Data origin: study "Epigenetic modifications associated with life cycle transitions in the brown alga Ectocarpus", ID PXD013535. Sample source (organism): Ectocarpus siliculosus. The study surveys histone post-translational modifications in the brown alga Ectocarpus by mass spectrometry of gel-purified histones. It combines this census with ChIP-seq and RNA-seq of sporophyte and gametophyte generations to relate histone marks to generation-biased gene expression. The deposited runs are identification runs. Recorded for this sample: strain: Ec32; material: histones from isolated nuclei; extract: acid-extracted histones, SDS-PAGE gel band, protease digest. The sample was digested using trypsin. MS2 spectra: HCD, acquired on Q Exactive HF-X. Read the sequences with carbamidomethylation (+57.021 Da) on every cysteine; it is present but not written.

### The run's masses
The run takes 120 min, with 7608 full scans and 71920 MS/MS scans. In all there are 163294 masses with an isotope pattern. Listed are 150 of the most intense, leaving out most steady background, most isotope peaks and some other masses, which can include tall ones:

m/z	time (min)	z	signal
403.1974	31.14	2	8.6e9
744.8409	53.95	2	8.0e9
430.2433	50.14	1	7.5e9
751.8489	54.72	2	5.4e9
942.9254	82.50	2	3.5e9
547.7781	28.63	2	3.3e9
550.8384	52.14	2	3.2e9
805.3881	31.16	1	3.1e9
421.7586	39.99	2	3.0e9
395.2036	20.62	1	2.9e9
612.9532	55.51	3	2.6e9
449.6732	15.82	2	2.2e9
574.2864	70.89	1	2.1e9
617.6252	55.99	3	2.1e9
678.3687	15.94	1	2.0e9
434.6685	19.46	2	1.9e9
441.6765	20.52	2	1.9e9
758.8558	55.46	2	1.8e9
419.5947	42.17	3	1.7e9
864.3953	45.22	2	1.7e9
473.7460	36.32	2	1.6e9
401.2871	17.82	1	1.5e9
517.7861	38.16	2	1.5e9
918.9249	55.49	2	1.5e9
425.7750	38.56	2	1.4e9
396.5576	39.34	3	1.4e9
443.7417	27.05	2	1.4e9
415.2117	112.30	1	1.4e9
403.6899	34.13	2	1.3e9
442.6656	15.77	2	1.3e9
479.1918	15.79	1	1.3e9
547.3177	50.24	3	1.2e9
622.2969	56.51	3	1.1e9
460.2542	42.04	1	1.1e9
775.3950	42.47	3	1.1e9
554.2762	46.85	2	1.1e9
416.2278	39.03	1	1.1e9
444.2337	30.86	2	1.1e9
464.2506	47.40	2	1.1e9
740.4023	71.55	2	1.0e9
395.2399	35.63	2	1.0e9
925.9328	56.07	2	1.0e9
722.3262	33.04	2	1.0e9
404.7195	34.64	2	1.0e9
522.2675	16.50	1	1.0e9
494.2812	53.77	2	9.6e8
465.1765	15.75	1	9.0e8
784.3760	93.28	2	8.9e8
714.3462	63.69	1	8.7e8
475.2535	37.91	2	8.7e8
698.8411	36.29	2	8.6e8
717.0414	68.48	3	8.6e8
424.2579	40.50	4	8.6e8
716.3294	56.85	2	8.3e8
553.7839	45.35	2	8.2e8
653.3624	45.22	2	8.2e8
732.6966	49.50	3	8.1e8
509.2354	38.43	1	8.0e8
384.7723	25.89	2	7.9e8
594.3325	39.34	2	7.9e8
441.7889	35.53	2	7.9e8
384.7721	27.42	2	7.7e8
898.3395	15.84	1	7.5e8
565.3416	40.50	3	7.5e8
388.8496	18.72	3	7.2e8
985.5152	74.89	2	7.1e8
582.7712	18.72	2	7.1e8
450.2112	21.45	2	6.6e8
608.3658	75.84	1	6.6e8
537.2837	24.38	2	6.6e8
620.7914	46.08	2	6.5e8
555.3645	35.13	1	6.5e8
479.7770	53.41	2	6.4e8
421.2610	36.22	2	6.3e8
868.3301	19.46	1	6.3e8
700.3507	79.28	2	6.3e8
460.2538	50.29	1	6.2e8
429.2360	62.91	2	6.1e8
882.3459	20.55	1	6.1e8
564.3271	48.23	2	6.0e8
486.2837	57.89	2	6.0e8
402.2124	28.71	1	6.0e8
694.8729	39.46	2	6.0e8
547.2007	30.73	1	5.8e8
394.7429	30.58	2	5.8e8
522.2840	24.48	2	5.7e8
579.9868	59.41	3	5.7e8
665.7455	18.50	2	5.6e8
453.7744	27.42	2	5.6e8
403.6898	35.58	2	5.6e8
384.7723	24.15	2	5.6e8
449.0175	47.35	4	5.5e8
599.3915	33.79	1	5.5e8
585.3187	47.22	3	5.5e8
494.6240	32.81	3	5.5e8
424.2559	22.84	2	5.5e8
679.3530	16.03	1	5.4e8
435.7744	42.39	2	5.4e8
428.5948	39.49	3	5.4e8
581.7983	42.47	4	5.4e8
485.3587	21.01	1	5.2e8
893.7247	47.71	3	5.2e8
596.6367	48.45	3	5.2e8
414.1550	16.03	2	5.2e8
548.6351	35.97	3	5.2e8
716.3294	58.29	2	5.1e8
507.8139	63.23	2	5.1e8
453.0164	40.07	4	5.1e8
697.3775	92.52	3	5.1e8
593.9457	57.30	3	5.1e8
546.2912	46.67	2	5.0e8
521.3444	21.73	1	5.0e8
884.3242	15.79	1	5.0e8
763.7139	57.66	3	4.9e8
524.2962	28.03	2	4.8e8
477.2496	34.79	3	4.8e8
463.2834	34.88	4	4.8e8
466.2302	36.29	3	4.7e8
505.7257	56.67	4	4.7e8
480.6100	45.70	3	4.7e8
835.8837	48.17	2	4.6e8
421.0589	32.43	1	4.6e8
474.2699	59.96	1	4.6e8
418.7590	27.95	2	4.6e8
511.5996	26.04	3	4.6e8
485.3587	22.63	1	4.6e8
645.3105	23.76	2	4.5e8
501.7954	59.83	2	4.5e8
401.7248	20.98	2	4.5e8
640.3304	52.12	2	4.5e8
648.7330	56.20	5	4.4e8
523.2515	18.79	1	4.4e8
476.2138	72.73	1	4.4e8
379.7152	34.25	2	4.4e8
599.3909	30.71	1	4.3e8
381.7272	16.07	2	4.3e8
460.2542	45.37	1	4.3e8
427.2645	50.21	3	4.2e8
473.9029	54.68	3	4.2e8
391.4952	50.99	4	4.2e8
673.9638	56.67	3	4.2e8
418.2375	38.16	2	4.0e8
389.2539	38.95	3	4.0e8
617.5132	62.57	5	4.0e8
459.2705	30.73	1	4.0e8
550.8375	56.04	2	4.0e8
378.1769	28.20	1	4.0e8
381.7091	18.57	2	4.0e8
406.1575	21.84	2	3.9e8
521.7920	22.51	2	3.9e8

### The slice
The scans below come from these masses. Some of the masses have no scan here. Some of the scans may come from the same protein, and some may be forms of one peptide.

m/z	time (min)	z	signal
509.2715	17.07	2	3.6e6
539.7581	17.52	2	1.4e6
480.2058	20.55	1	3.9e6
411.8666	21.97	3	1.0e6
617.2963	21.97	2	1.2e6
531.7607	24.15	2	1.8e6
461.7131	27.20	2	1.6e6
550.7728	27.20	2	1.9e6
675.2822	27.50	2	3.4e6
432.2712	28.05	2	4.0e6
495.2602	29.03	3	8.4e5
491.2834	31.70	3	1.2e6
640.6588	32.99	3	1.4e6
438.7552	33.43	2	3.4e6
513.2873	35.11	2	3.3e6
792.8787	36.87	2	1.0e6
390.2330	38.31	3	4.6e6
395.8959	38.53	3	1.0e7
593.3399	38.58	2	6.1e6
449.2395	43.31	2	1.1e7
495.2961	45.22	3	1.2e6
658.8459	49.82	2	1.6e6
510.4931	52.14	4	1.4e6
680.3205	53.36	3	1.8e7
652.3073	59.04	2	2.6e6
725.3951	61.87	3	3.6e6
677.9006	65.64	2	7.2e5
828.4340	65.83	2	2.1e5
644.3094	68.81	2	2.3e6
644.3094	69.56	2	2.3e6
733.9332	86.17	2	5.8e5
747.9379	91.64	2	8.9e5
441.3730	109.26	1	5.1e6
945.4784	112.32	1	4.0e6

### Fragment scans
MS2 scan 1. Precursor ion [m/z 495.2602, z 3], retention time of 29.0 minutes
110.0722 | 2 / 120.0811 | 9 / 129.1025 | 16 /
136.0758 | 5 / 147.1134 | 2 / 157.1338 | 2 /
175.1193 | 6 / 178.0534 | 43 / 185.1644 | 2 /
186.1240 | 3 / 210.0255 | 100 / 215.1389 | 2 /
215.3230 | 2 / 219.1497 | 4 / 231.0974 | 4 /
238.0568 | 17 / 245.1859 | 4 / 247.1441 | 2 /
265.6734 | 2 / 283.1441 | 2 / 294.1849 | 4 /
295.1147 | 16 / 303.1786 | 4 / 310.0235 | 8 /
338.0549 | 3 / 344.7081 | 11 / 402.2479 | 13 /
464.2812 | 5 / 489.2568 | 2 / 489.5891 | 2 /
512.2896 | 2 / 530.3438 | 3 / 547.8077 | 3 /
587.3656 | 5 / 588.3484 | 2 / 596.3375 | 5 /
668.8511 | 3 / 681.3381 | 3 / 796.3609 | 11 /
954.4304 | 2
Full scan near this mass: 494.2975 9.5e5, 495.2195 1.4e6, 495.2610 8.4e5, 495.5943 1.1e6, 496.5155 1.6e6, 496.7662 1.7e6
Best match: FYRVDDTGKVQR
Reliability: 99%
Marked peaks: 120.0811 [imm. F]; 136.0758 [imm. Y]; 175.1193 [y1]; 265.6734 [y4^2]; 283.1441 [a2]; 294.1849 [y5^2]; 303.1786 [y2]; 344.7081 [y6^2]; 402.2479 [y3]; 489.2568 [parent-18^3]; 489.5891 [parent-17^3]; 530.3438 [y4]; 587.3656 [y5]; 668.8511 [y11^2]; 681.3381 [b5]; 796.3609 [b6]; 954.4304 [b8]

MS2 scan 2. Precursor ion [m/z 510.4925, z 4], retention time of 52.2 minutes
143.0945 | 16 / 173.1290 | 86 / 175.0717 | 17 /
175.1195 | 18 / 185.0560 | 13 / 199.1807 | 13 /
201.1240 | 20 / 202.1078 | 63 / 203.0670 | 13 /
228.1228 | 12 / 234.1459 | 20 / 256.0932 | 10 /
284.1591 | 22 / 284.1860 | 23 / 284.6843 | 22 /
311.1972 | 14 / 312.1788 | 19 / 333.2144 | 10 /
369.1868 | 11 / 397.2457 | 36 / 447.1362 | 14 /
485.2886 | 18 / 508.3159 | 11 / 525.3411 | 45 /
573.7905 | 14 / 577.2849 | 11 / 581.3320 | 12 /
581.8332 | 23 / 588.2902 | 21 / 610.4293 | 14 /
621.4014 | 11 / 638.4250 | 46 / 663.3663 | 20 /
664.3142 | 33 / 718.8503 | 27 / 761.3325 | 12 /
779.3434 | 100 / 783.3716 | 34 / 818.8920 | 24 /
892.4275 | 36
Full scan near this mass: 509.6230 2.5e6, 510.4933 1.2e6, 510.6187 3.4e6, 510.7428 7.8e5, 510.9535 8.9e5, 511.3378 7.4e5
Best match: SLDSAESTREFEVFEHR
Reliability: 90%
Marked peaks: 173.1290 [a2]; 175.1195 [y1]; 201.1240 [b2]; 312.1788 [y2]; 588.2902 [y4]; 718.8503 [y11^2]; 783.3716 [y12^2]; 818.8920 [y13^2]
Probably co-isolated: KLPSVLIDSDEVSK (3+, m/z 510.62): 234.1459 [y2]; 333.2144 [y3]; 525.3411 [b5]; 577.2849 [y5]; 638.4250 [b6]; 664.3142 [y6]; 779.3434 [y7]; 892.4275 [y8]

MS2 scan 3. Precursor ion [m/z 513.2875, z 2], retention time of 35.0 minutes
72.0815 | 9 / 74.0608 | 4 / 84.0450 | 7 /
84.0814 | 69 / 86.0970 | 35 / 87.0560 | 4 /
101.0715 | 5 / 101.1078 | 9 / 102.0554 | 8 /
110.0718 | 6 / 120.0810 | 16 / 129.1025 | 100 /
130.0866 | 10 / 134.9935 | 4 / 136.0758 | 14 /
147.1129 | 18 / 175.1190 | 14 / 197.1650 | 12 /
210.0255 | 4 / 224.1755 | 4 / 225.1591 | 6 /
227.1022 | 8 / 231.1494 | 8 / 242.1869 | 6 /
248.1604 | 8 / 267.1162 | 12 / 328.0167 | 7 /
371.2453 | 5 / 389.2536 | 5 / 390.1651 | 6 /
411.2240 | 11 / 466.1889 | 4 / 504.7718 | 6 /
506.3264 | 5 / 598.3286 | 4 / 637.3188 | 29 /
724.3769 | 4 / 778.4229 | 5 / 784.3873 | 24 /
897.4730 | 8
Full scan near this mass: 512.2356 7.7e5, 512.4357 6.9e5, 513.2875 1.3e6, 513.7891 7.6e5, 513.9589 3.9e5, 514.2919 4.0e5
Best match: KLFPEYTK
Reliability: 99%
Marked peaks: 74.0608 [imm. T]; 84.0450 [imm. E-18]; 84.0814 [imm. K-17]; 86.0970 [imm. L/I]; 101.1078 [a1]; 102.0554 [imm. E]; 120.0810 [imm. F]; 129.1025 [y1-18]; 130.0866 [y1-17]; 136.0758 [imm. Y]; 147.1129 [y1]; 224.1755 [b2-18]; 225.1591 [b2-17]; 227.1022 [internal PE]; 242.1869 [b2]; 248.1604 [y2]; 371.2453 [b3-18]; 389.2536 [b3]; 390.1651 [internal PEY]; 411.2240 [y3]; 504.7718 [parent-17^2]; 598.3286 [b5-17]; 637.3188 [y5]; 784.3873 [y6]; 897.4730 [y7]

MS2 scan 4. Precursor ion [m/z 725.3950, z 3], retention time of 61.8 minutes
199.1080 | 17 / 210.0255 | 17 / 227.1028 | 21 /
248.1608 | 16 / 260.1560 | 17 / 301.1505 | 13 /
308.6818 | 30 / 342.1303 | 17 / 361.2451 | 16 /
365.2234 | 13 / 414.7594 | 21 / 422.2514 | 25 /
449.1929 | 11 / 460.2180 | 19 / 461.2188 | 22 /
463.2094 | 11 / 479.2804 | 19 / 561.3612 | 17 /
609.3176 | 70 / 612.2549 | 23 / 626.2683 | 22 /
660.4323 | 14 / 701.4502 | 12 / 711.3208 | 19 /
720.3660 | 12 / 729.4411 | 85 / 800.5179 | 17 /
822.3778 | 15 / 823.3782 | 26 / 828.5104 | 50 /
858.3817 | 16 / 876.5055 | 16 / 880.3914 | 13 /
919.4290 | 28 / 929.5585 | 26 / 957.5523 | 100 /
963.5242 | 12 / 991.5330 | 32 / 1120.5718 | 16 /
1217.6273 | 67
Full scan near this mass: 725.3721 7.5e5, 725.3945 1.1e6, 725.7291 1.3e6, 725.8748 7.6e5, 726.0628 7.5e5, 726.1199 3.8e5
Best match: RPPAPPLVEPEDSEVTVLTK
Reliability: 99%
Marked peaks: 199.1080 [internal EP-28]; 227.1028 [internal EP]; 248.1608 [y2]; 260.1560 [b5^2]; 308.6818 [b6^2]; 342.1303 [internal PED]; 361.2451 [y3]; 365.2234 [b7^2]; 414.7594 [b8^2]; 422.2514 [b4]; 479.2804 [b9^2]; 561.3612 [y5]; 609.3176 [y11^2]; 660.4323 [y6]; 701.4502 [a7]; 729.4411 [b7]; 800.5179 [a8]; 828.5104 [b8]; 876.5055 [y8]; 929.5585 [a9]; 957.5523 [b9]; 991.5330 [y9]; 1120.5718 [y10]; 1217.6273 [y11]

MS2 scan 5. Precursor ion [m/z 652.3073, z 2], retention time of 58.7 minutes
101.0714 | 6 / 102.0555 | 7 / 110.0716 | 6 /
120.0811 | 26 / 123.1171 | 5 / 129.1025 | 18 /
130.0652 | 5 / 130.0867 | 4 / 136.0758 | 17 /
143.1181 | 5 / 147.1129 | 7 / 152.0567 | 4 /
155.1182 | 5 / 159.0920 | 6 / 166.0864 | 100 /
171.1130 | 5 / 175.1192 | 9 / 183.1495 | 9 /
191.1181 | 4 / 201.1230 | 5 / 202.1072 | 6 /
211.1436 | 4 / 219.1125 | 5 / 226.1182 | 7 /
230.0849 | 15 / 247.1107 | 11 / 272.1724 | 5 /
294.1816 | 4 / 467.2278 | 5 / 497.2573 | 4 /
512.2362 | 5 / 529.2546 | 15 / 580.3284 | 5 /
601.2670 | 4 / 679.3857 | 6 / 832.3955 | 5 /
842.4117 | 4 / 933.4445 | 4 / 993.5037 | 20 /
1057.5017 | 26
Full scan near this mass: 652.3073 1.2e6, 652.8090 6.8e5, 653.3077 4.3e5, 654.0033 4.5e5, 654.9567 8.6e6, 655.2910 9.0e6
Best match: VM(ox)PQLM(ox)DYFK
Reliability: 90%
Marked peaks: 101.0714 [imm. Q]; 120.0811 [imm. F]; 129.1025 [y1-18]; 130.0867 [y1-17]; 136.0758 [imm. Y]; 147.1129 [y1]; 247.1107 [b2]; 294.1816 [y2]; 497.2573 [y8-64^2]; 529.2546 [y8^2]; 601.2670 [internal PQLM(ox)D]; 832.3955 [y6]; 993.5037 [y8-64]; 1057.5017 [y8]

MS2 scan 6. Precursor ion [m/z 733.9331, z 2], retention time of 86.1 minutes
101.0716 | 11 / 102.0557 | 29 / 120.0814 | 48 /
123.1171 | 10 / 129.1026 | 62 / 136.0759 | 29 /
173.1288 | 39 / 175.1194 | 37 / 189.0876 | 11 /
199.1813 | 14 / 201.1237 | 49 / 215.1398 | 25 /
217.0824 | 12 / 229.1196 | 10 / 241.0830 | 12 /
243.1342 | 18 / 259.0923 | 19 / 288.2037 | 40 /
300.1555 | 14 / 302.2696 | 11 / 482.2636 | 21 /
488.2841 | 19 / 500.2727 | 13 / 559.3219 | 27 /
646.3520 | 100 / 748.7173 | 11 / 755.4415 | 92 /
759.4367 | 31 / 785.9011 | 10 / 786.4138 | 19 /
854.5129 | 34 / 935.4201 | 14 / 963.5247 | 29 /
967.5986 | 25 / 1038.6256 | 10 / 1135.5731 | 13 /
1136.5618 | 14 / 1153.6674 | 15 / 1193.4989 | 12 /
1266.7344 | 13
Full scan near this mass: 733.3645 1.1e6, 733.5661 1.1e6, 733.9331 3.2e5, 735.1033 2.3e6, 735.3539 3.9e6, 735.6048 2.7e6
Best match: TVLDAIVPAAEVLR
Reliability: 99%
Marked peaks: 102.0557 [imm. E]; 173.1288 [a2]; 175.1194 [y1]; 201.1237 [b2]; 288.2037 [y2]; 300.1555 [internal LDA]; 482.2636 [b5-18]; 500.2727 [b5]; 755.4415 [y7]; 854.5129 [y8]; 967.5986 [y9]; 1038.6256 [y10]; 1153.6674 [y11]; 1266.7344 [y12]

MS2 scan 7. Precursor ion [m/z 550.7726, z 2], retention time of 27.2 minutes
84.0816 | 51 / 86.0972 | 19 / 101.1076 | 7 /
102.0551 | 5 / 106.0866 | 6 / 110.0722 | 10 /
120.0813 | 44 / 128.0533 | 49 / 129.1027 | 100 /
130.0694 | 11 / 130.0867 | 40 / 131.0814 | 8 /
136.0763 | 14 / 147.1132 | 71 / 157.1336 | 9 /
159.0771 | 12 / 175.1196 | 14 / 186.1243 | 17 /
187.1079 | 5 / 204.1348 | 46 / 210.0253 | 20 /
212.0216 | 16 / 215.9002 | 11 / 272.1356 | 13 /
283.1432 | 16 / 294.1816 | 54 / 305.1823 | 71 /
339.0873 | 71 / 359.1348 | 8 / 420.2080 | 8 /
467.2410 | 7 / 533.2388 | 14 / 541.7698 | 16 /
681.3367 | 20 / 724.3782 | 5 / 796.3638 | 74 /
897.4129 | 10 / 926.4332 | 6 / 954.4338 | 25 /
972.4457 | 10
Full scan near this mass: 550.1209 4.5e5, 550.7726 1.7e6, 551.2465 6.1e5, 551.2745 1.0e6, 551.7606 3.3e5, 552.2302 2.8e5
Compared with scan 1, this peptide measures about 383.23 Da lighter. The peaks in common include that scan's b5, b6 and b8. Moved by the same mass: that scan's y4 to 147.1132 (y1 here), y5 to 204.1348 (y2 here).
Best match: FYRVDDTGK
Reliability: 99%
Marked peaks: 84.0816 [imm. K-17]; 101.1076 [imm. K]; 120.0813 [imm. F]; 129.1027 [y1-18]; 130.0867 [y1-17]; 131.0814 [internal TG-28]; 136.0763 [imm. Y]; 147.1132 [y1]; 159.0771 [internal TG]; 186.1243 [y2-18]; 187.1079 [y2-17]; 204.1348 [y2]; 283.1432 [a2]; 305.1823 [y3]; 420.2080 [y4]; 467.2410 [b3]; 541.7698 [parent-18^2]; 681.3367 [b5]; 796.3638 [b6]; 897.4129 [b7]; 926.4332 [a8]; 954.4338 [b8]

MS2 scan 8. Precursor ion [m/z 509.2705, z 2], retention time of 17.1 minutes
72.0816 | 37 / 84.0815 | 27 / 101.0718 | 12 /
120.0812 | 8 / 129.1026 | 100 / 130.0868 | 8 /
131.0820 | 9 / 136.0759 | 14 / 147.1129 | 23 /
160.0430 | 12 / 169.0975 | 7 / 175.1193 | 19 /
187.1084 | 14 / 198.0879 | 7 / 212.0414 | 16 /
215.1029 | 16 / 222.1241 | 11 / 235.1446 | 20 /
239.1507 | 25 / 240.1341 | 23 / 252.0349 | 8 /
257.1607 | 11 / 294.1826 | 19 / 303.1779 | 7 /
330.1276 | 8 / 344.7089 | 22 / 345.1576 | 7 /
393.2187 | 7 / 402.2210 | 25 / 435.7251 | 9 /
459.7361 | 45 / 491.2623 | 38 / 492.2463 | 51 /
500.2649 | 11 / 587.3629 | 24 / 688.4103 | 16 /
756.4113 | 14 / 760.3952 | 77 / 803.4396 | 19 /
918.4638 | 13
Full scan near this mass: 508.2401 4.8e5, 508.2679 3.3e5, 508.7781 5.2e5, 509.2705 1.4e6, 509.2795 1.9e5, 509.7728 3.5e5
Compared with scan 1, the neutral mass is about 466.23 Da lighter. Recurring here: that scan's y1, y2, y5, y5^2 and y6^2. Moved by the same mass: that scan's b5 to 215.1029 (b2 here), b6 to 330.1276 (b3 here).
Best match: VDDTGKVQR
Reliability: 99%
Marked peaks: 72.0816 [imm. V]; 84.0815 [imm. K-17]; 101.0718 [imm. Q]; 175.1193 [y1]; 187.1084 [a2]; 215.1029 [b2]; 257.1607 [y4-17^2]; 294.1826 [y5^2]; 303.1779 [y2]; 330.1276 [b3]; 344.7089 [y6^2]; 393.2187 [y7-18^2]; 402.2210 [y7^2]; 459.7361 [y8^2]; 500.2649 [parent-18^2]; 587.3629 [y5]; 688.4103 [y6]; 803.4396 [y7]; 918.4638 [y8]

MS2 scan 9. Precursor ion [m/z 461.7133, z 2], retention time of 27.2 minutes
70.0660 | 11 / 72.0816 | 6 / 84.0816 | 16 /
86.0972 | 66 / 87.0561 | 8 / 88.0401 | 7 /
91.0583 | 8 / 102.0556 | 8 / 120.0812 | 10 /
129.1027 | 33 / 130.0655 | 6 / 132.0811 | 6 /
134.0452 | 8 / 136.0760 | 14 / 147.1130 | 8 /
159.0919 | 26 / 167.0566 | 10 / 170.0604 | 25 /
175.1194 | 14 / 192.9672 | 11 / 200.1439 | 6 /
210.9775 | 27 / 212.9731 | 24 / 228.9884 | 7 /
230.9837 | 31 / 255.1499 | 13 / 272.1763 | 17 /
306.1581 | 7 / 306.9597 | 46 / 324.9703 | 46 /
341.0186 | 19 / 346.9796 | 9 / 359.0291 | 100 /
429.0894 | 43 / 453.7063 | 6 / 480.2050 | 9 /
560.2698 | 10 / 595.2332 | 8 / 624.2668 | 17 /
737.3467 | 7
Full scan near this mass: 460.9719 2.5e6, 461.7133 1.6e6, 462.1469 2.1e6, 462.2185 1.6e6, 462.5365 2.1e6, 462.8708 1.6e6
Best match: not identified

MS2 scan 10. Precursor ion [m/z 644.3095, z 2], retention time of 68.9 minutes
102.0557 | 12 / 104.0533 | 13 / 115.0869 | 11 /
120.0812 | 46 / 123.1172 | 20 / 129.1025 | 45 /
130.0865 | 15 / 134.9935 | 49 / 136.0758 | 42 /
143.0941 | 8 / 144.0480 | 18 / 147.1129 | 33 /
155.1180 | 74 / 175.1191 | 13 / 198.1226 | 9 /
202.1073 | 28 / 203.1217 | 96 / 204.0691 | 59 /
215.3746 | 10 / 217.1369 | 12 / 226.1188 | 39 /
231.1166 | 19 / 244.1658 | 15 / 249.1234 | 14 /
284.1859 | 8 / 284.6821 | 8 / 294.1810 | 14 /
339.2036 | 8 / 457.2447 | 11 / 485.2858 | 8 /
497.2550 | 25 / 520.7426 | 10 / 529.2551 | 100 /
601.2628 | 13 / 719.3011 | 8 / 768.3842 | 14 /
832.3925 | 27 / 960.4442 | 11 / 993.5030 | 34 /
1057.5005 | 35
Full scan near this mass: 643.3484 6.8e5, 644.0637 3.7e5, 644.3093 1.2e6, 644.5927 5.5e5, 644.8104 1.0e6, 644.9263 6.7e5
Against scan 5, this peptide measures about 16.00 Da lighter. The peaks in common include scan 5's y1, y2, y6, y8 and y8^2. Shifted by that mass: that scan's b2 to 231.1166.
Best match: VMPQLM(ox)DYFK
Reliability: 99%
Marked peaks: 104.0533 [imm. M]; 120.0812 [imm. F]; 129.1025 [y1-18]; 130.0865 [y1-17]; 136.0758 [imm. Y]; 147.1129 [y1]; 198.1226 [internal PQ-28]; 203.1217 [a2]; 226.1188 [internal PQ]; 231.1166 [b2]; 294.1810 [y2]; 339.2036 [internal PQL]; 457.2447 [y3]; 497.2550 [y8-64^2]; 520.7426 [y8-17^2]; 529.2551 [y8^2]; 601.2628 [internal PQLM(ox)D]; 719.3011 [y5]; 832.3925 [y6]; 960.4442 [y7]; 993.5030 [y8-64]; 1057.5005 [y8]

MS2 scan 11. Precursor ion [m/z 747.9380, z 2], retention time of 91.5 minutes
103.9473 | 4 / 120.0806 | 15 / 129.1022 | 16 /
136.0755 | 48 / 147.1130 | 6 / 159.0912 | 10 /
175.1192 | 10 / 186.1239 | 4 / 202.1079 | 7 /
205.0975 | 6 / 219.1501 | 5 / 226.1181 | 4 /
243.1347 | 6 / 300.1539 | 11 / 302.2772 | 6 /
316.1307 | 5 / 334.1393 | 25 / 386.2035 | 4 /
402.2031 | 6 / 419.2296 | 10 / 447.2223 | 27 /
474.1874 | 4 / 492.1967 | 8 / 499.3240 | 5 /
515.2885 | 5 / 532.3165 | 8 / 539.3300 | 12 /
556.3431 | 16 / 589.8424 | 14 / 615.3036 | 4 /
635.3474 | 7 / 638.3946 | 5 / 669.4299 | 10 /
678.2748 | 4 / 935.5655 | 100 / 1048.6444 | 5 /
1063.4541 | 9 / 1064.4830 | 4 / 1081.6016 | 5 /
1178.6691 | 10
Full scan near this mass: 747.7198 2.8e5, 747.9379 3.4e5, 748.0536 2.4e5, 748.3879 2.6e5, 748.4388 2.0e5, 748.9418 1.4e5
Best match: FGELIPSLVPIPGR
Reliability: 99%
Marked peaks: 120.0806 [imm. F]; 175.1192 [y1]; 205.0975 [b2]; 243.1347 [internal EL]; 300.1539 [internal GEL]; 316.1307 [b3-18]; 334.1393 [b3]; 419.2296 [a4]; 447.2223 [b4]; 539.3300 [y5]; 638.3946 [y6]; 935.5655 [y9]; 1048.6444 [y10]

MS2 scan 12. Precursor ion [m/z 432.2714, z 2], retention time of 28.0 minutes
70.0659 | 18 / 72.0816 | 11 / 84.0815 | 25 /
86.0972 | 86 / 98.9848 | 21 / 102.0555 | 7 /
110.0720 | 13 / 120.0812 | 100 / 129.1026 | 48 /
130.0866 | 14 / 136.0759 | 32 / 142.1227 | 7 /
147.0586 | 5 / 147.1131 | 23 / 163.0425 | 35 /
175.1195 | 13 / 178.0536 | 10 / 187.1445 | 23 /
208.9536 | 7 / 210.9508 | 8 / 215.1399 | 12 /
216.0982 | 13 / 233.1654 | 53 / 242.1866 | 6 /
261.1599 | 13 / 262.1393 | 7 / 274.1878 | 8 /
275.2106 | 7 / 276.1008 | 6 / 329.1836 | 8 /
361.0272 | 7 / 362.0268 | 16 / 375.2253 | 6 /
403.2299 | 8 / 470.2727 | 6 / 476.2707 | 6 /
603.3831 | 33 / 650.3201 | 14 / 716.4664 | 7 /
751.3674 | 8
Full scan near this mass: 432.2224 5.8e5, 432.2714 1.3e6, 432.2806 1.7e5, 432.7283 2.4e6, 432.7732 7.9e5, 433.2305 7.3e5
Best match: FLTNLKK
Reliability: 55%
Next best: something else (45%)
Marked peaks: 84.0815 [imm. K-17]; 86.0972 [imm. L/I]; 120.0812 [imm. F]; 129.1026 [y1-18]; 130.0866 [y1-17]; 147.1131 [y1]; 187.1445 [internal LT-28]; 215.1399 [internal LT]; 216.0982 [internal TN]; 233.1654 [a2]; 242.1866 [internal LK]; 261.1599 [b2]; 275.2106 [y2]; 329.1836 [internal LTN]; 603.3831 [y5]; 716.4664 [y6]

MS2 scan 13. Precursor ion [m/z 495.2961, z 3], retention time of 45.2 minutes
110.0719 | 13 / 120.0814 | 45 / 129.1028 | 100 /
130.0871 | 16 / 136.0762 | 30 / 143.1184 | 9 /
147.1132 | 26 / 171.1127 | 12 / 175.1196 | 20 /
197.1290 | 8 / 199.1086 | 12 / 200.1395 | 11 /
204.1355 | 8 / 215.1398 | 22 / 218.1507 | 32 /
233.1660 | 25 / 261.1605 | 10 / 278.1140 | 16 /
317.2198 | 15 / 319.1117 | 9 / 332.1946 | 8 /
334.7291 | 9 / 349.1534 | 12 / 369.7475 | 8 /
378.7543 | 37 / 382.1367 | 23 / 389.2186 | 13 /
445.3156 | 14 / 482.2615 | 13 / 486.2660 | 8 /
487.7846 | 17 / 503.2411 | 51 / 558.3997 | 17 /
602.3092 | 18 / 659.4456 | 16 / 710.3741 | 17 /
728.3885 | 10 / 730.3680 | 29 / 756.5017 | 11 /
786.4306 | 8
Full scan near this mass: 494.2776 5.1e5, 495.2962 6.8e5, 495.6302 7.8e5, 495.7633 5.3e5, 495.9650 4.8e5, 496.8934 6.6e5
Best match: ELKEIDPTIKLGK
Reliability: 99%
Marked peaks: 129.1028 [y1-18]; 130.0871 [y1-17]; 147.1132 [y1]; 204.1355 [y2]; 215.1398 [a2]; 317.2198 [y3]; 369.7475 [y7-18^2]; 378.7543 [y7^2]; 445.3156 [y4]; 482.2615 [b4-18]; 558.3997 [y5]; 659.4456 [y6]; 710.3741 [b6-18]; 728.3885 [b6]; 756.5017 [y7]

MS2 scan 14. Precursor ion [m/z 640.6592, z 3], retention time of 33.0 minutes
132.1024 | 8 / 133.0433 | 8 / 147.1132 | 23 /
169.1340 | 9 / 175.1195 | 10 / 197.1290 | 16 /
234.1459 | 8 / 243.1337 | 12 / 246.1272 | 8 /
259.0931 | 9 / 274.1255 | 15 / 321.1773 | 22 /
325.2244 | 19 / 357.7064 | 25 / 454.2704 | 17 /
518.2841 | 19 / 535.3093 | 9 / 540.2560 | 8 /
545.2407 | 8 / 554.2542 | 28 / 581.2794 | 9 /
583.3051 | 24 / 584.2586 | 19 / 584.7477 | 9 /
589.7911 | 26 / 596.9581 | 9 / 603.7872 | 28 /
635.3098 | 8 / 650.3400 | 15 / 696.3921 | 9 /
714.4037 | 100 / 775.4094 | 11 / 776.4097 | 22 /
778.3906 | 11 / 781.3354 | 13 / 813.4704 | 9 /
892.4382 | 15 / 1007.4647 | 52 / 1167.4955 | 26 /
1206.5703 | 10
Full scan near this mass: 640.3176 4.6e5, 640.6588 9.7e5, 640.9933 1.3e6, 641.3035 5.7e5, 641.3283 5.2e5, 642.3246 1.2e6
Best match: KSM(ox)ASKEEEAVPVKEEL
Reliability: 90%
Marked peaks: 132.1024 [y1]; 243.1337 [y2-18]; 325.2244 [internal PVK]; 357.7064 [y6^2]; 454.2704 [internal PVKE]; 518.2841 [y4]; 554.2542 [b10^2]; 603.7872 [b11^2]; 696.3921 [y6-18]; 714.4037 [y6]; 813.4704 [y7]; 1206.5703 [b11]

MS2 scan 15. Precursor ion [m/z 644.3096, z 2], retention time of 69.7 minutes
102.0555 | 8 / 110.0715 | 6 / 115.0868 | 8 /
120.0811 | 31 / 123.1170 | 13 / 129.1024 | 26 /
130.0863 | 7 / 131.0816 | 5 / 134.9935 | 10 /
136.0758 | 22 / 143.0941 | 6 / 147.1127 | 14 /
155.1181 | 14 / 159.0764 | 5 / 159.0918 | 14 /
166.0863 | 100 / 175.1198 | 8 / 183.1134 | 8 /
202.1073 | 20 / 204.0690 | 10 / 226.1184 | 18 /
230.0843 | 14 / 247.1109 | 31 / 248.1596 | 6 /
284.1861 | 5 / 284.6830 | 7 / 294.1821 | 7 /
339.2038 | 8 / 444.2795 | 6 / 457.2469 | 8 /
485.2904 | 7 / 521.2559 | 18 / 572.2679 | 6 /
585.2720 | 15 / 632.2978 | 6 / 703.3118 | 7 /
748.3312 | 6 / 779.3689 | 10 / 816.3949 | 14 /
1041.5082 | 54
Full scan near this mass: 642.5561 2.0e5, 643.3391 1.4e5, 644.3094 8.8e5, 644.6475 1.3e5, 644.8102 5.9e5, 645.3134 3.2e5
The same precursor as scan 10. A modification may sit on another residue here, which would move the fragments between the two sites. The peaks in common include that scan's y1, y2 and y3.
Best match: VM(ox)PQLMDYFK
Reliability: 99%
Marked peaks: 120.0811 [imm. F]; 129.1024 [y1-18]; 130.0863 [y1-17]; 136.0758 [imm. Y]; 147.1127 [y1]; 183.1134 [b2-64]; 247.1109 [b2]; 294.1821 [y2]; 339.2038 [internal PQL]; 457.2469 [y3]; 521.2559 [y8^2]; 572.2679 [y4]; 585.2720 [internal PQLMD]; 703.3118 [y5]; 748.3312 [internal PQLMDY]; 816.3949 [y6]; 1041.5082 [y8]

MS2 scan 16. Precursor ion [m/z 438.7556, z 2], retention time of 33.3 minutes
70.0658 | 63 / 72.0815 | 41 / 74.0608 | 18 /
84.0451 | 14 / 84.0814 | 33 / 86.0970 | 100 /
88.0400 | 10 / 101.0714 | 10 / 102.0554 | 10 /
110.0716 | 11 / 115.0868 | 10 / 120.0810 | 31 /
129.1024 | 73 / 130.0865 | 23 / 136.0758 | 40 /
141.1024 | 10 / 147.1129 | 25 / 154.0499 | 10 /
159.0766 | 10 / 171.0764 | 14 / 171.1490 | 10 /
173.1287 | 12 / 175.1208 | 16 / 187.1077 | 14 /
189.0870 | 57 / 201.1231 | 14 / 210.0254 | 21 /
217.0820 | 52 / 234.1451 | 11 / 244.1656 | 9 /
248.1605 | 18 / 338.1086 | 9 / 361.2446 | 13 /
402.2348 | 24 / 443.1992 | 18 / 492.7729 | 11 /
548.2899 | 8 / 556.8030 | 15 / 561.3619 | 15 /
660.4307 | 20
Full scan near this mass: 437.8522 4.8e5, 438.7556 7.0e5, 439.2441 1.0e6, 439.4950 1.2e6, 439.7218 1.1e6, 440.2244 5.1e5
Relative to scan 4, this peptide measures about 1297.67 Da lighter. Shared peaks include that scan's y2, y3, y5 and y6.
Best match: SEVTVLTK
Reliability: 99%
Marked peaks: 72.0815 [imm. V]; 74.0608 [imm. T]; 84.0451 [imm. E-18]; 84.0814 [imm. K-17]; 86.0970 [imm. L/I]; 102.0554 [imm. E]; 129.1024 [y1-18]; 130.0865 [y1-17]; 147.1129 [y1]; 189.0870 [a2]; 217.0820 [b2]; 248.1605 [y2]; 361.2446 [y3]; 561.3619 [y5]; 660.4307 [y6]

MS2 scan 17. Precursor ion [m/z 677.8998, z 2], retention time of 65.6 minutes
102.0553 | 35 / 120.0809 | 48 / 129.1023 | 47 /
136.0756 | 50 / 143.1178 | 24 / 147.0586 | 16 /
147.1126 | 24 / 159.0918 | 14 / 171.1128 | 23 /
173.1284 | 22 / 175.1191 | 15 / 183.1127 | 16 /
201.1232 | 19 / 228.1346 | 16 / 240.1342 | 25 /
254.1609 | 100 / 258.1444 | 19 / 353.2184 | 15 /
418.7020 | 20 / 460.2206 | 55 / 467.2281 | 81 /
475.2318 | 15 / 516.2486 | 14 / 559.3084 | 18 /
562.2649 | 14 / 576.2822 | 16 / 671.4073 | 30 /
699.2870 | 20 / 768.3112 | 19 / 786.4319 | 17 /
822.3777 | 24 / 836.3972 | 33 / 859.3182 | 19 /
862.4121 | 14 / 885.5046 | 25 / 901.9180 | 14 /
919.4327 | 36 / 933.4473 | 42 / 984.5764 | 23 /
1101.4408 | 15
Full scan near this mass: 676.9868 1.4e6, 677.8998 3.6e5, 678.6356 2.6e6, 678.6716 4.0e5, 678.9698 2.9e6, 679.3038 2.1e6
Best match: AVSIVVDPIQSVK
Reliability: 99%
Marked peaks: 129.1023 [y1-18]; 143.1178 [a2]; 147.1126 [y1]; 171.1128 [b2]; 240.1342 [b3-18]; 258.1444 [b3]; 353.2184 [b4-18]; 671.4073 [y6]; 786.4319 [y7]; 885.5046 [y8]; 984.5764 [y9]

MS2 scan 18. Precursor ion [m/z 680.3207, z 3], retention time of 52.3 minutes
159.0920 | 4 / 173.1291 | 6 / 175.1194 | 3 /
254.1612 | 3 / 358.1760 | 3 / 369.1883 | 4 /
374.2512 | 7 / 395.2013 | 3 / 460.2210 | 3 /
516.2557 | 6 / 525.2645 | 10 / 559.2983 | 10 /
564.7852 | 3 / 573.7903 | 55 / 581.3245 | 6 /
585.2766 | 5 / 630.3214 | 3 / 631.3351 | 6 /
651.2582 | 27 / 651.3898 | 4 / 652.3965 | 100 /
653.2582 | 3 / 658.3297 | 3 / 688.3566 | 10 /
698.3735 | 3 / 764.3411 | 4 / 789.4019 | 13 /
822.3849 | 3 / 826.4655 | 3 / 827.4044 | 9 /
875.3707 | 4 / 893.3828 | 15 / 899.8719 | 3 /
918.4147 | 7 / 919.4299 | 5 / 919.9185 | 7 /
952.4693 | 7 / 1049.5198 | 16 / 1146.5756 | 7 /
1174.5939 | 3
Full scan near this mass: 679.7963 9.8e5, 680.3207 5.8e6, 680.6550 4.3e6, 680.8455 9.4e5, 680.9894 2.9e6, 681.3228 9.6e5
Best match: SLDSAESTREFEVFEHR
Reliability: 60%
Next best: something else (40%)
Marked peaks: 173.1291 [a2]; 175.1194 [y1]; 919.9185 [y15^2]

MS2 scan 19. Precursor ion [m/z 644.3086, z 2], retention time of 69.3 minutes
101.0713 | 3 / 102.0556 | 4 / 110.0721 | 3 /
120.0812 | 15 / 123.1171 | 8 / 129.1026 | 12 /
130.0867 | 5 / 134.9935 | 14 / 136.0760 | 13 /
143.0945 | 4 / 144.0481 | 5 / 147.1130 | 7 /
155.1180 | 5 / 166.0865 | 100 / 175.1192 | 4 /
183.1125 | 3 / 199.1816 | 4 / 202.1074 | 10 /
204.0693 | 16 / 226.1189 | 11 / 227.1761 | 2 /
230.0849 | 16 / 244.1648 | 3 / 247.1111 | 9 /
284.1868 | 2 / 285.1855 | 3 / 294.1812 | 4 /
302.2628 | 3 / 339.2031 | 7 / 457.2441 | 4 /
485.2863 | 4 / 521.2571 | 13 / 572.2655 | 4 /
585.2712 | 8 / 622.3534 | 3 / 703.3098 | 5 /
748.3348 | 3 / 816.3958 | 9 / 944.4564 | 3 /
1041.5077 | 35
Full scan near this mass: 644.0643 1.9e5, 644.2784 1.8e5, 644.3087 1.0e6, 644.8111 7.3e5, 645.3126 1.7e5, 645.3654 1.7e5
Same precursor as scan 10 and at about the same time. A modification may sit on another residue here, which would move the fragments between the two sites. The peaks in common include that scan's y1, y2 and y3.
Best match: VM(ox)PQLMDYFK
Reliability: 99%
Marked peaks: 101.0713 [imm. Q]; 120.0812 [imm. F]; 129.1026 [y1-18]; 130.0867 [y1-17]; 136.0760 [imm. Y]; 147.1130 [y1]; 183.1125 [b2-64]; 247.1111 [b2]; 294.1812 [y2]; 339.2031 [internal PQL]; 457.2441 [y3]; 521.2571 [y8^2]; 572.2655 [y4]; 585.2712 [internal PQLMD]; 703.3098 [y5]; 748.3348 [internal PQLMDY]; 816.3958 [y6]; 944.4564 [y7]; 1041.5077 [y8]

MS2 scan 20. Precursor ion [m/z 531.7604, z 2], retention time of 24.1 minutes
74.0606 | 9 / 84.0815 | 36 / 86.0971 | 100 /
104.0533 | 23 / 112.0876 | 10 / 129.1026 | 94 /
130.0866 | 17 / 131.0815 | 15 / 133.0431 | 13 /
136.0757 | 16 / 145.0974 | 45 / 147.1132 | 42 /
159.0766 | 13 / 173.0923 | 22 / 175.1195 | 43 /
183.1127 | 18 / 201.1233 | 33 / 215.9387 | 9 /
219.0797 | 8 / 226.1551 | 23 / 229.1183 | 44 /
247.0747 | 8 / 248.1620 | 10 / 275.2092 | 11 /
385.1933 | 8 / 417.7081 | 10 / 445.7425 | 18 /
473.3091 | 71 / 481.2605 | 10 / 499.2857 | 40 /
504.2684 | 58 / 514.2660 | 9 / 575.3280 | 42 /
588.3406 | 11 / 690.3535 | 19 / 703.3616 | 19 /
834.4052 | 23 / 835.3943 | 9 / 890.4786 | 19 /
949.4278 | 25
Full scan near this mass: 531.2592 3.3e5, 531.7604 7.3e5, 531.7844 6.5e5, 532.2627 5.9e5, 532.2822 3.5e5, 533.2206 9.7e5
Best match: LDMDDPKTK
Reliability: 99%
Marked peaks: 74.0606 [imm. T]; 84.0815 [imm. K-17]; 86.0971 [imm. L/I]; 104.0533 [imm. M]; 129.1026 [y1-18]; 130.0866 [y1-17]; 147.1132 [y1]; 201.1233 [a2]; 219.0797 [internal DM-28]; 226.1551 [internal PK]; 229.1183 [b2]; 247.0747 [internal DM]; 248.1620 [y2]; 417.7081 [y7^2]; 473.3091 [y4]; 588.3406 [y5]; 703.3616 [y6]; 834.4052 [y7]; 949.4278 [y8]

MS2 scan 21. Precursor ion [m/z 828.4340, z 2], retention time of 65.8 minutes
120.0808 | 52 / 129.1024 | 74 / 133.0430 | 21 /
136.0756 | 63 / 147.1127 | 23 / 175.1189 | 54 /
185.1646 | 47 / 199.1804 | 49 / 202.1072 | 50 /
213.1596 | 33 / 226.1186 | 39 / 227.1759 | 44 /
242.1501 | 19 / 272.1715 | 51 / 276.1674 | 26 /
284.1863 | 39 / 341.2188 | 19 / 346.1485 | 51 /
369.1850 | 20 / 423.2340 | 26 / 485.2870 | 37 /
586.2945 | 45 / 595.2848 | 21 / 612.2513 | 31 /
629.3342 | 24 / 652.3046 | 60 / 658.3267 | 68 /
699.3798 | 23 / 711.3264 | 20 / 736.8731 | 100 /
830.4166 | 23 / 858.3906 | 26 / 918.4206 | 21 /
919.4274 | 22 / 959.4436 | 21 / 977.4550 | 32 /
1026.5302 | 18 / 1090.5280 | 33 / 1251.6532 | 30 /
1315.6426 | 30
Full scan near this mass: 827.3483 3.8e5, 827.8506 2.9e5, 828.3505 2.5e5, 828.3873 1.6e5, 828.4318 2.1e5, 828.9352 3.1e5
Best match: LINPQLM(ox)MLGQEPR
Reliability: 95%
Marked peaks: 175.1189 [y1]; 199.1804 [a2]; 227.1759 [b2]; 272.1715 [y2]; 341.2188 [b3]; 586.2945 [y5]; 658.3267 [y11^2]; 699.3798 [y6]; 830.4166 [y7]; 959.4436 [y8-18]; 977.4550 [y8]; 1090.5280 [y9]; 1251.6532 [y11-64]; 1315.6426 [y11]

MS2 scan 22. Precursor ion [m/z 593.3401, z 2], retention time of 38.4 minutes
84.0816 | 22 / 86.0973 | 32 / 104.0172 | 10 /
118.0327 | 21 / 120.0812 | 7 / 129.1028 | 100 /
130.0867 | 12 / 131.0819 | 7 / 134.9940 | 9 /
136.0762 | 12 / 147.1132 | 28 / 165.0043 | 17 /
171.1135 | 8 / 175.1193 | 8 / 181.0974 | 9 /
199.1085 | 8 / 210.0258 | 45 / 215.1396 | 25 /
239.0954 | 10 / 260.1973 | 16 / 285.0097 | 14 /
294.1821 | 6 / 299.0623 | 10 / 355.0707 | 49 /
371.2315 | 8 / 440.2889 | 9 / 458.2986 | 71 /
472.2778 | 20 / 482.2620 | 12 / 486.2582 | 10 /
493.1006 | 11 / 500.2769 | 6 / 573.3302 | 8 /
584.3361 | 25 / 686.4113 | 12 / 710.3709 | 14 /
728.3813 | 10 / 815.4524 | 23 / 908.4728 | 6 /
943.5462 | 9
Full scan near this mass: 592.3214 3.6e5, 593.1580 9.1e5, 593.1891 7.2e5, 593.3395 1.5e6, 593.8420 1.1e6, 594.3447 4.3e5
Against scan 13, the neutral mass is about 298.20 Da lighter. The peaks in common include that scan's b6 and y1. Moved by the same mass: scan 13's y5 to 260.1973 (y2 here), y7 to 458.2986 (y4 here).
Best match: ELKEIDPTIK
Reliability: 99%
Marked peaks: 84.0816 [imm. K-17]; 86.0973 [imm. L/I]; 129.1028 [y1-18]; 130.0867 [y1-17]; 147.1132 [y1]; 171.1135 [internal PT-28]; 181.0974 [internal PT-18]; 199.1085 [internal PT]; 215.1396 [a2]; 260.1973 [y2]; 371.2315 [b3]; 440.2889 [y4-18]; 458.2986 [y4]; 472.2778 [y8^2]; 482.2620 [b4-18]; 486.2582 [internal KEID]; 500.2769 [b4]; 573.3302 [y5]; 584.3361 [parent-18^2]; 686.4113 [y6]; 710.3709 [b6-18]; 728.3813 [b6]; 815.4524 [y7]; 908.4728 [b8-18]; 943.5462 [y8]

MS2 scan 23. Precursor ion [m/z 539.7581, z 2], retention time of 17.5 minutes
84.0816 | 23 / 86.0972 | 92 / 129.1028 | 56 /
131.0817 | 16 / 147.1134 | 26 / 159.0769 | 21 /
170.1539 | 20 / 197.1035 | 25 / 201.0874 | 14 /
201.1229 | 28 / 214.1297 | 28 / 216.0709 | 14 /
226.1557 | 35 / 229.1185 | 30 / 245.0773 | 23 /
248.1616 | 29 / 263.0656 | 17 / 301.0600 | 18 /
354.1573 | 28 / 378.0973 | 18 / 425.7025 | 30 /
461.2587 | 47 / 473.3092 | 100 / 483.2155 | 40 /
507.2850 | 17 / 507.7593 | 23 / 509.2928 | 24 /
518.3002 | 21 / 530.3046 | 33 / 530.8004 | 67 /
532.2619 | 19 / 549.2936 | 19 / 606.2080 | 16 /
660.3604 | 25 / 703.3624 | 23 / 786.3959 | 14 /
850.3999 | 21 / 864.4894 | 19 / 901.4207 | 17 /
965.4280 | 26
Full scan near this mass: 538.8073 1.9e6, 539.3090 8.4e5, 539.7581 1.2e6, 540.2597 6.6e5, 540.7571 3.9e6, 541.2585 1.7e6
Compared with scan 20, this peptide measures about 16.00 Da heavier. The peaks in common include that scan's b2, y1, y2, y4 and y6. Shifted by that mass, divided by the ion's charge: that scan's y7 to 850.3999, y7^2 to 425.7025, y8 to 965.4280.
Best match: LDM(ox)DDPKTK
Reliability: 99%
Marked peaks: 84.0816 [imm. K-17]; 86.0972 [imm. L/I]; 129.1028 [y1-18]; 147.1134 [y1]; 201.1229 [a2]; 229.1185 [b2]; 248.1616 [y2]; 378.0973 [internal DM(ox)D]; 425.7025 [y7^2]; 473.3092 [y4]; 483.2155 [y8^2]; 507.7593 [parent-64^2]; 606.2080 [b5]; 703.3624 [y6]; 786.3959 [y7-64]; 850.3999 [y7]; 965.4280 [y8]

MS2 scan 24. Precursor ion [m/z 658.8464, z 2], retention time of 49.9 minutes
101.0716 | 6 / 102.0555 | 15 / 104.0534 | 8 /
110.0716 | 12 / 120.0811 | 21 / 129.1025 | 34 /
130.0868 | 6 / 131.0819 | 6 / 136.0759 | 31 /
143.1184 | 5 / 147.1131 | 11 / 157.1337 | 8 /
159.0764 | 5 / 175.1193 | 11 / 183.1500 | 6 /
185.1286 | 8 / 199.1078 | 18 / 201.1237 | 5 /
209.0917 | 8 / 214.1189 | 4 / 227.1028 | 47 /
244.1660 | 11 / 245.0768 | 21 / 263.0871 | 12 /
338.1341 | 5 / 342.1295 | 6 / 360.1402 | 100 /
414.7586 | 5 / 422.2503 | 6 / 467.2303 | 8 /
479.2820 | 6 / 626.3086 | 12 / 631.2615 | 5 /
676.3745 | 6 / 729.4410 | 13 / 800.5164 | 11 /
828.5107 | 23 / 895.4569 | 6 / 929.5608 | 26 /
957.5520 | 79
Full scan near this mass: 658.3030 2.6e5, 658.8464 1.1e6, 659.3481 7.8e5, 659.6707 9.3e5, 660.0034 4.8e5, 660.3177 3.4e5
Compared with scan 4, the neutral mass is about 857.48 Da lighter. The peaks in common include that scan's b4, b7, b8, b8^2, b9 and b9^2. Moved by the same mass: that scan's y10 to 263.0871 (y2 here), y11 to 360.1402 (y3 here).
Best match: RPPAPPLVEPED
Reliability: 90%
Marked peaks: 102.0555 [imm. E]; 199.1078 [internal EP-28]; 209.0917 [internal EP-18]; 227.1028 [internal EP]; 245.0768 [y2-18]; 263.0871 [y2]; 342.1295 [y3-18]; 360.1402 [y3]; 414.7586 [b8^2]; 422.2503 [b4]; 479.2820 [b9^2]; 729.4410 [b7]; 800.5164 [a8]; 828.5107 [b8]; 929.5608 [a9]; 957.5520 [b9]

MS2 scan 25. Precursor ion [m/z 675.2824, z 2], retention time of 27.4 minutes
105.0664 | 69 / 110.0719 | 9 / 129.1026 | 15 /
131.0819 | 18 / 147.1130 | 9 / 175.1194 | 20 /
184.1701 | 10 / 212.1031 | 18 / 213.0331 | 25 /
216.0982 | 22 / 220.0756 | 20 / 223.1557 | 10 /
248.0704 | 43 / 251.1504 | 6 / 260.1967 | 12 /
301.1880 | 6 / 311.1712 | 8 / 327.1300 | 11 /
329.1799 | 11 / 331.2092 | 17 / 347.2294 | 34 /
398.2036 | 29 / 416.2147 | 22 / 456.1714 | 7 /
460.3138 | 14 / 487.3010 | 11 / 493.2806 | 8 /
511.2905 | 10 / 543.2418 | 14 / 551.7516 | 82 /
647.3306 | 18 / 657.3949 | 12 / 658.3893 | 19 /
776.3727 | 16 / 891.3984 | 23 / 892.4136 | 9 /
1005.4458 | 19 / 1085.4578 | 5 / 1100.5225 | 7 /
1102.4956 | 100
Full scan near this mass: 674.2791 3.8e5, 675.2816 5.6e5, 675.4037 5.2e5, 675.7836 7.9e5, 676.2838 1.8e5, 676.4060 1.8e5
Best match: SCPNDECGVGVR
Reliability: 99%
Marked peaks: 175.1194 [y1]; 212.1031 [internal PN]; 220.0756 [a2]; 248.0704 [b2]; 327.1300 [internal PND]; 331.2092 [y3]; 456.1714 [internal PNDE]; 487.3010 [y5]; 543.2418 [y10-17^2]; 551.7516 [y10^2]; 647.3306 [y6]; 776.3727 [y7]; 891.3984 [y8]; 1005.4458 [y9]; 1102.4956 [y10]

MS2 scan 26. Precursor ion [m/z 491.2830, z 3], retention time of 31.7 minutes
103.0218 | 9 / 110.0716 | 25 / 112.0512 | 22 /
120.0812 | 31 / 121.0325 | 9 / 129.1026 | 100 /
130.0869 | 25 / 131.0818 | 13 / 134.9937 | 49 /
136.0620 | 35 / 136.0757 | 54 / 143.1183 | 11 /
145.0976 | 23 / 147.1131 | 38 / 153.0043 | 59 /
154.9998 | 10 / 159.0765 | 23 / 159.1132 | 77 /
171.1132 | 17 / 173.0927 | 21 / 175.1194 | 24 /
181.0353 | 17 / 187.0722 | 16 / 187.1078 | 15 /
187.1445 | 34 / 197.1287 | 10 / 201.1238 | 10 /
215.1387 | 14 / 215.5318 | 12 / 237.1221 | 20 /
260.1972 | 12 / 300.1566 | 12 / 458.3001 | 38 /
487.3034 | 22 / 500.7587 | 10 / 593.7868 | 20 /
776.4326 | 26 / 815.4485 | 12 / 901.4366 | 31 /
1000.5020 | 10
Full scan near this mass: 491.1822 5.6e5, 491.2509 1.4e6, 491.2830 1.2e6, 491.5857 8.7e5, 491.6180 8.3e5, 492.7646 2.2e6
Against scan 22, the neutral mass is about 286.16 Da heavier. The peaks in common include scan 22's y1, y2, y4 and y7.
Best match: ASKELKEIDPTIK
Reliability: 90%
Marked peaks: 129.1026 [y1-18]; 130.0869 [y1-17]; 131.0818 [a2]; 147.1131 [y1]; 159.0765 [b2]; 260.1972 [y2]; 458.3001 [y4]; 815.4485 [y7]

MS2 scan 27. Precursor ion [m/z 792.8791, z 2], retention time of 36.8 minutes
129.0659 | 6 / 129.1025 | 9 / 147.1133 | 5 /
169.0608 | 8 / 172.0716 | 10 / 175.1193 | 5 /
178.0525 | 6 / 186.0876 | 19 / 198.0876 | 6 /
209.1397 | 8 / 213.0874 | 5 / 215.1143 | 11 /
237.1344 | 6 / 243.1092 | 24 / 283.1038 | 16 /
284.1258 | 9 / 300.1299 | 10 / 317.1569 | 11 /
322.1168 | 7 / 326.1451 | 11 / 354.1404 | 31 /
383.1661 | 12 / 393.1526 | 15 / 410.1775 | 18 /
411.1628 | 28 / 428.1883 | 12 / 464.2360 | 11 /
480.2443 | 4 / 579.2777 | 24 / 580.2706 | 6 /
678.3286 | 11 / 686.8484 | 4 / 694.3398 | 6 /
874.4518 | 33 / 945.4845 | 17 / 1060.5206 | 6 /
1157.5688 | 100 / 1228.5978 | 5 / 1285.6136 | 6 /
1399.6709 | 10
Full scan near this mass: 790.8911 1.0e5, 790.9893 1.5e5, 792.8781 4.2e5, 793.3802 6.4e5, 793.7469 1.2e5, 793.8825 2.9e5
Best match: GQGGGAPDAPVVDTSEK
Reliability: 99%
Marked peaks: 129.0659 [internal GA]; 129.1025 [y1-18]; 147.1133 [y1]; 169.0608 [b2-17]; 172.0716 [internal GGG]; 186.0876 [b2]; 213.0874 [internal PD]; 215.1143 [a3]; 243.1092 [b3]; 283.1038 [b4-17]; 284.1258 [internal APD]; 300.1299 [b4]; 410.1775 [b6-18]; 411.1628 [b6-17]; 428.1883 [b6]; 464.2360 [y4]; 480.2443 [internal PDAPV]; 678.3286 [y6]; 874.4518 [y8]; 945.4845 [y9]; 1060.5206 [y10]; 1157.5688 [y11]; 1228.5978 [y12]; 1285.6136 [y13]; 1399.6709 [y15]

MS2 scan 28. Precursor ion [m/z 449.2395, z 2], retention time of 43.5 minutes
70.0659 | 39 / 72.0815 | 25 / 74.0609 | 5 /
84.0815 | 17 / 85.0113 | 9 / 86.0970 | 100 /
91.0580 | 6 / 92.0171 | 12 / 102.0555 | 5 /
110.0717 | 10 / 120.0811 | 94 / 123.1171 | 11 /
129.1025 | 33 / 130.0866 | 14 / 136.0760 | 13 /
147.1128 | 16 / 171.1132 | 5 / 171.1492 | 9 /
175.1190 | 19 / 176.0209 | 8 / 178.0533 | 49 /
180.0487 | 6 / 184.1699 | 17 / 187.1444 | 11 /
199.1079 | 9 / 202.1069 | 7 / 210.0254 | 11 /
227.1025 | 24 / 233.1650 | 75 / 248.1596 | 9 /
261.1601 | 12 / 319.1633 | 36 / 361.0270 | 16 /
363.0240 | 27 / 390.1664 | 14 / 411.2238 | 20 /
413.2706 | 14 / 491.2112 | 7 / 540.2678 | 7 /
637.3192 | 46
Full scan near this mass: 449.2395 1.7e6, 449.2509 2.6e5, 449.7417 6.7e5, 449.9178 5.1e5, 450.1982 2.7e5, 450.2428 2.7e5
Against scan 3, the neutral mass is about 128.10 Da lighter. Recurring here: scan 3's y1, y2, y3 and y5. Moved by the same mass: that scan's b3 to 261.1601 (b2 here).
Best match: LFPEYTK
Reliability: 99%
Marked peaks: 70.0659 [imm. P]; 74.0609 [imm. T]; 84.0815 [imm. K-17]; 86.0970 [imm. L/I]; 102.0555 [imm. E]; 120.0811 [imm. F]; 129.1025 [y1-18]; 130.0866 [y1-17]; 136.0760 [imm. Y]; 147.1128 [y1]; 199.1079 [internal PE-28]; 227.1025 [internal PE]; 233.1650 [a2]; 248.1596 [y2]; 261.1601 [b2]; 319.1633 [y5^2]; 390.1664 [internal PEY]; 411.2238 [y3]; 491.2112 [internal PEYT]; 540.2678 [y4]; 637.3192 [y5]

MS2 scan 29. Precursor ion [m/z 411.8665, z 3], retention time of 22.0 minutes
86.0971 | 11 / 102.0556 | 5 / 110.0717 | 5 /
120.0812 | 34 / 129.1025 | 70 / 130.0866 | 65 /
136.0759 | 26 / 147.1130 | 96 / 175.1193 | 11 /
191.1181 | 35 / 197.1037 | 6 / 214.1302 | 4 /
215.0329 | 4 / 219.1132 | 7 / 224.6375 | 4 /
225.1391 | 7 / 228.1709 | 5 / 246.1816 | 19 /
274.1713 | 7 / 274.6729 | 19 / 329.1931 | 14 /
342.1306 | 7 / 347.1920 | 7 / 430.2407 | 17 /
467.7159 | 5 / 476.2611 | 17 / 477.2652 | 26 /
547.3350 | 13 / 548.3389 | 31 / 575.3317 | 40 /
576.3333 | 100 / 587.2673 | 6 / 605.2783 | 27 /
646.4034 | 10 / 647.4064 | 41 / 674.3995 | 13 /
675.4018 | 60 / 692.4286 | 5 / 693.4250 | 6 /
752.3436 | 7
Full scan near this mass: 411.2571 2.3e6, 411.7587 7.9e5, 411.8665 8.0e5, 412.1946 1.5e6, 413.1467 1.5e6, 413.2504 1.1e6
Best match: NGKPEDYTGPR
Reliability: 90%
Marked peaks: 102.0556 [imm. E]; 136.0759 [imm. Y]; 175.1193 [y1]; 329.1931 [y3]; 430.2407 [y4]; 467.7159 [y8^2]

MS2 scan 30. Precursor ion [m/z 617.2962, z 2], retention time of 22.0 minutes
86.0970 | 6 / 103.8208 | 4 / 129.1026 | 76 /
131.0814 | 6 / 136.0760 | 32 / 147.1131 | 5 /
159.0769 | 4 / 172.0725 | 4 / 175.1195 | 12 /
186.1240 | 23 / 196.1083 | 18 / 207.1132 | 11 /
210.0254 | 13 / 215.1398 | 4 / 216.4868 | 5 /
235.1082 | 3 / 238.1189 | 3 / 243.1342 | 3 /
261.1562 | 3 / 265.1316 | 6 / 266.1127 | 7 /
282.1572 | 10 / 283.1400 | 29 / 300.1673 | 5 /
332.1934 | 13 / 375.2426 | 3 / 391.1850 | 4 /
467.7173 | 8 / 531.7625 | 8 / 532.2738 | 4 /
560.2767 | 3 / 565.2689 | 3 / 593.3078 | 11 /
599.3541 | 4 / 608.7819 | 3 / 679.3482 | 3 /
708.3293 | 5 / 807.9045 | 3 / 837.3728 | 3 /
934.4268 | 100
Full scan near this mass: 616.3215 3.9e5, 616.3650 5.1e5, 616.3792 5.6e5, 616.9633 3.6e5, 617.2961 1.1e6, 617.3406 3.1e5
Best match: NGKPEDYTGPR
Reliability: 99%
Marked peaks: 131.0814 [internal TG-28]; 136.0760 [imm. Y]; 159.0769 [internal TG]; 172.0725 [b2]; 175.1195 [y1]; 186.1240 [internal GK]; 282.1572 [b3-18]; 283.1400 [b3-17]; 300.1673 [b3]; 467.7173 [y8^2]; 531.7625 [y9^2]; 560.2767 [y10^2]; 593.3078 [y5]; 608.7819 [parent-17^2]; 708.3293 [y6]; 837.3728 [y7]; 934.4268 [y8]

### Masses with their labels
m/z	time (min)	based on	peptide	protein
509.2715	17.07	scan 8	VDDTGKVQR	Ubiquitin (D8LS65)
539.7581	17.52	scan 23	LDM(ox)DDPKTK	Pdi5
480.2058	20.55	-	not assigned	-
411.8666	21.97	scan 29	NGKPEDYTGPR	Pdi5
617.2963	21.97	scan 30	NGKPEDYTGPR	Pdi5
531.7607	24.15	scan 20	LDMDDPKTK	Pdi5
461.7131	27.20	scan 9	not assigned	-
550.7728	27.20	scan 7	FYRVDDTGK	Ubiquitin (D8LS65)
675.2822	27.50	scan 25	SCPNDECGVGVR	Ubiquitin (D8LS65)
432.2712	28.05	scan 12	FLTNLKK (uncertain)	Pdi5, if the peptide is right
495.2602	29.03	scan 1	FYRVDDTGKVQR	Ubiquitin (D8LS65)
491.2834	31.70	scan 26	ASKELKEIDPTIK	Pdi5
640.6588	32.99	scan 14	KSM(ox)ASKEEEAVPVKEEL	Pdi5
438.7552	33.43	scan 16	SEVTVLTK	Pdi5
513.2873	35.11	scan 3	KLFPEYTK	Pdi5
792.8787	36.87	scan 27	GQGGGAPDAPVVDTSEK	26S proteasome regulatory subunit (D7FTN9)
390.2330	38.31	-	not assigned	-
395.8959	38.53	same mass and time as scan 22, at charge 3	ELKEIDPTIK	Pdi5
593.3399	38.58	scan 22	ELKEIDPTIK	Pdi5
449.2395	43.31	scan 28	LFPEYTK	Pdi5
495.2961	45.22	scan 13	ELKEIDPTIKLGK	Pdi5
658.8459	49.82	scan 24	RPPAPPLVEPED	Pdi5
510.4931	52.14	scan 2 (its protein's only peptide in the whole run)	SLDSAESTREFEVFEHR	Uncharacterized protein (D8LTM7) (rests on one peptide)
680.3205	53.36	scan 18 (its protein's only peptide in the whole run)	SLDSAESTREFEVFEHR (uncertain)	Uncharacterized protein (D8LTM7), if the peptide is right (rests on one peptide)
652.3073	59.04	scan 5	VM(ox)PQLM(ox)DYFK	Pdi5
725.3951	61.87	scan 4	RPPAPPLVEPEDSEVTVLTK	Pdi5
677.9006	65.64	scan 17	AVSIVVDPIQSVK	26S proteasome regulatory subunit (D7FTN9)
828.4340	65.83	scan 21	LINPQLM(ox)MLGQEPR	26S proteasome regulatory subunit (D7FTN9)
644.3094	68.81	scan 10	VMPQLM(ox)DYFK	Pdi5
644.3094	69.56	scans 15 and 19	VM(ox)PQLMDYFK	Pdi5
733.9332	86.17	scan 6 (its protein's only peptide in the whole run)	TVLDAIVPAAEVLR	Dihydroxyacetone/glycerone kinase (D8LPQ9) (rests on one peptide)
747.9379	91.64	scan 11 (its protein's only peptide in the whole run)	FGELIPSLVPIPGR	Uncharacterized protein (D8LGI3) (rests on one peptide)
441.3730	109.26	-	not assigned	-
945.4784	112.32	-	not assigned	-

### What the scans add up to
- Scans 1, 7, 8 and 25: 4 peptides of Ubiquitin (Esi_0070_0049, D8LS65). These scans cover residues 77-88 and 92-103 of its 129 residues.
- Scans 3, 4, 5, 10, 13, 14, 15, 16, 19, 20, 22, 23, 24, 26, 28, 29 and 30: 12 peptides of protein disulfide-isomerase (Pdi5, D8LG24). These scans cover residues 132-141, 158-177, 203-235, 254-264 and 278-294 of its 294 residues. Scan 12 may belong here too.
- Scans 17, 21 and 27: 3 peptides of 26S proteasome regulatory subunit (Esi_0253_0009, D7FTN9). These scans cover residues 14-30, 140-152 and 162-175 of its 309 residues.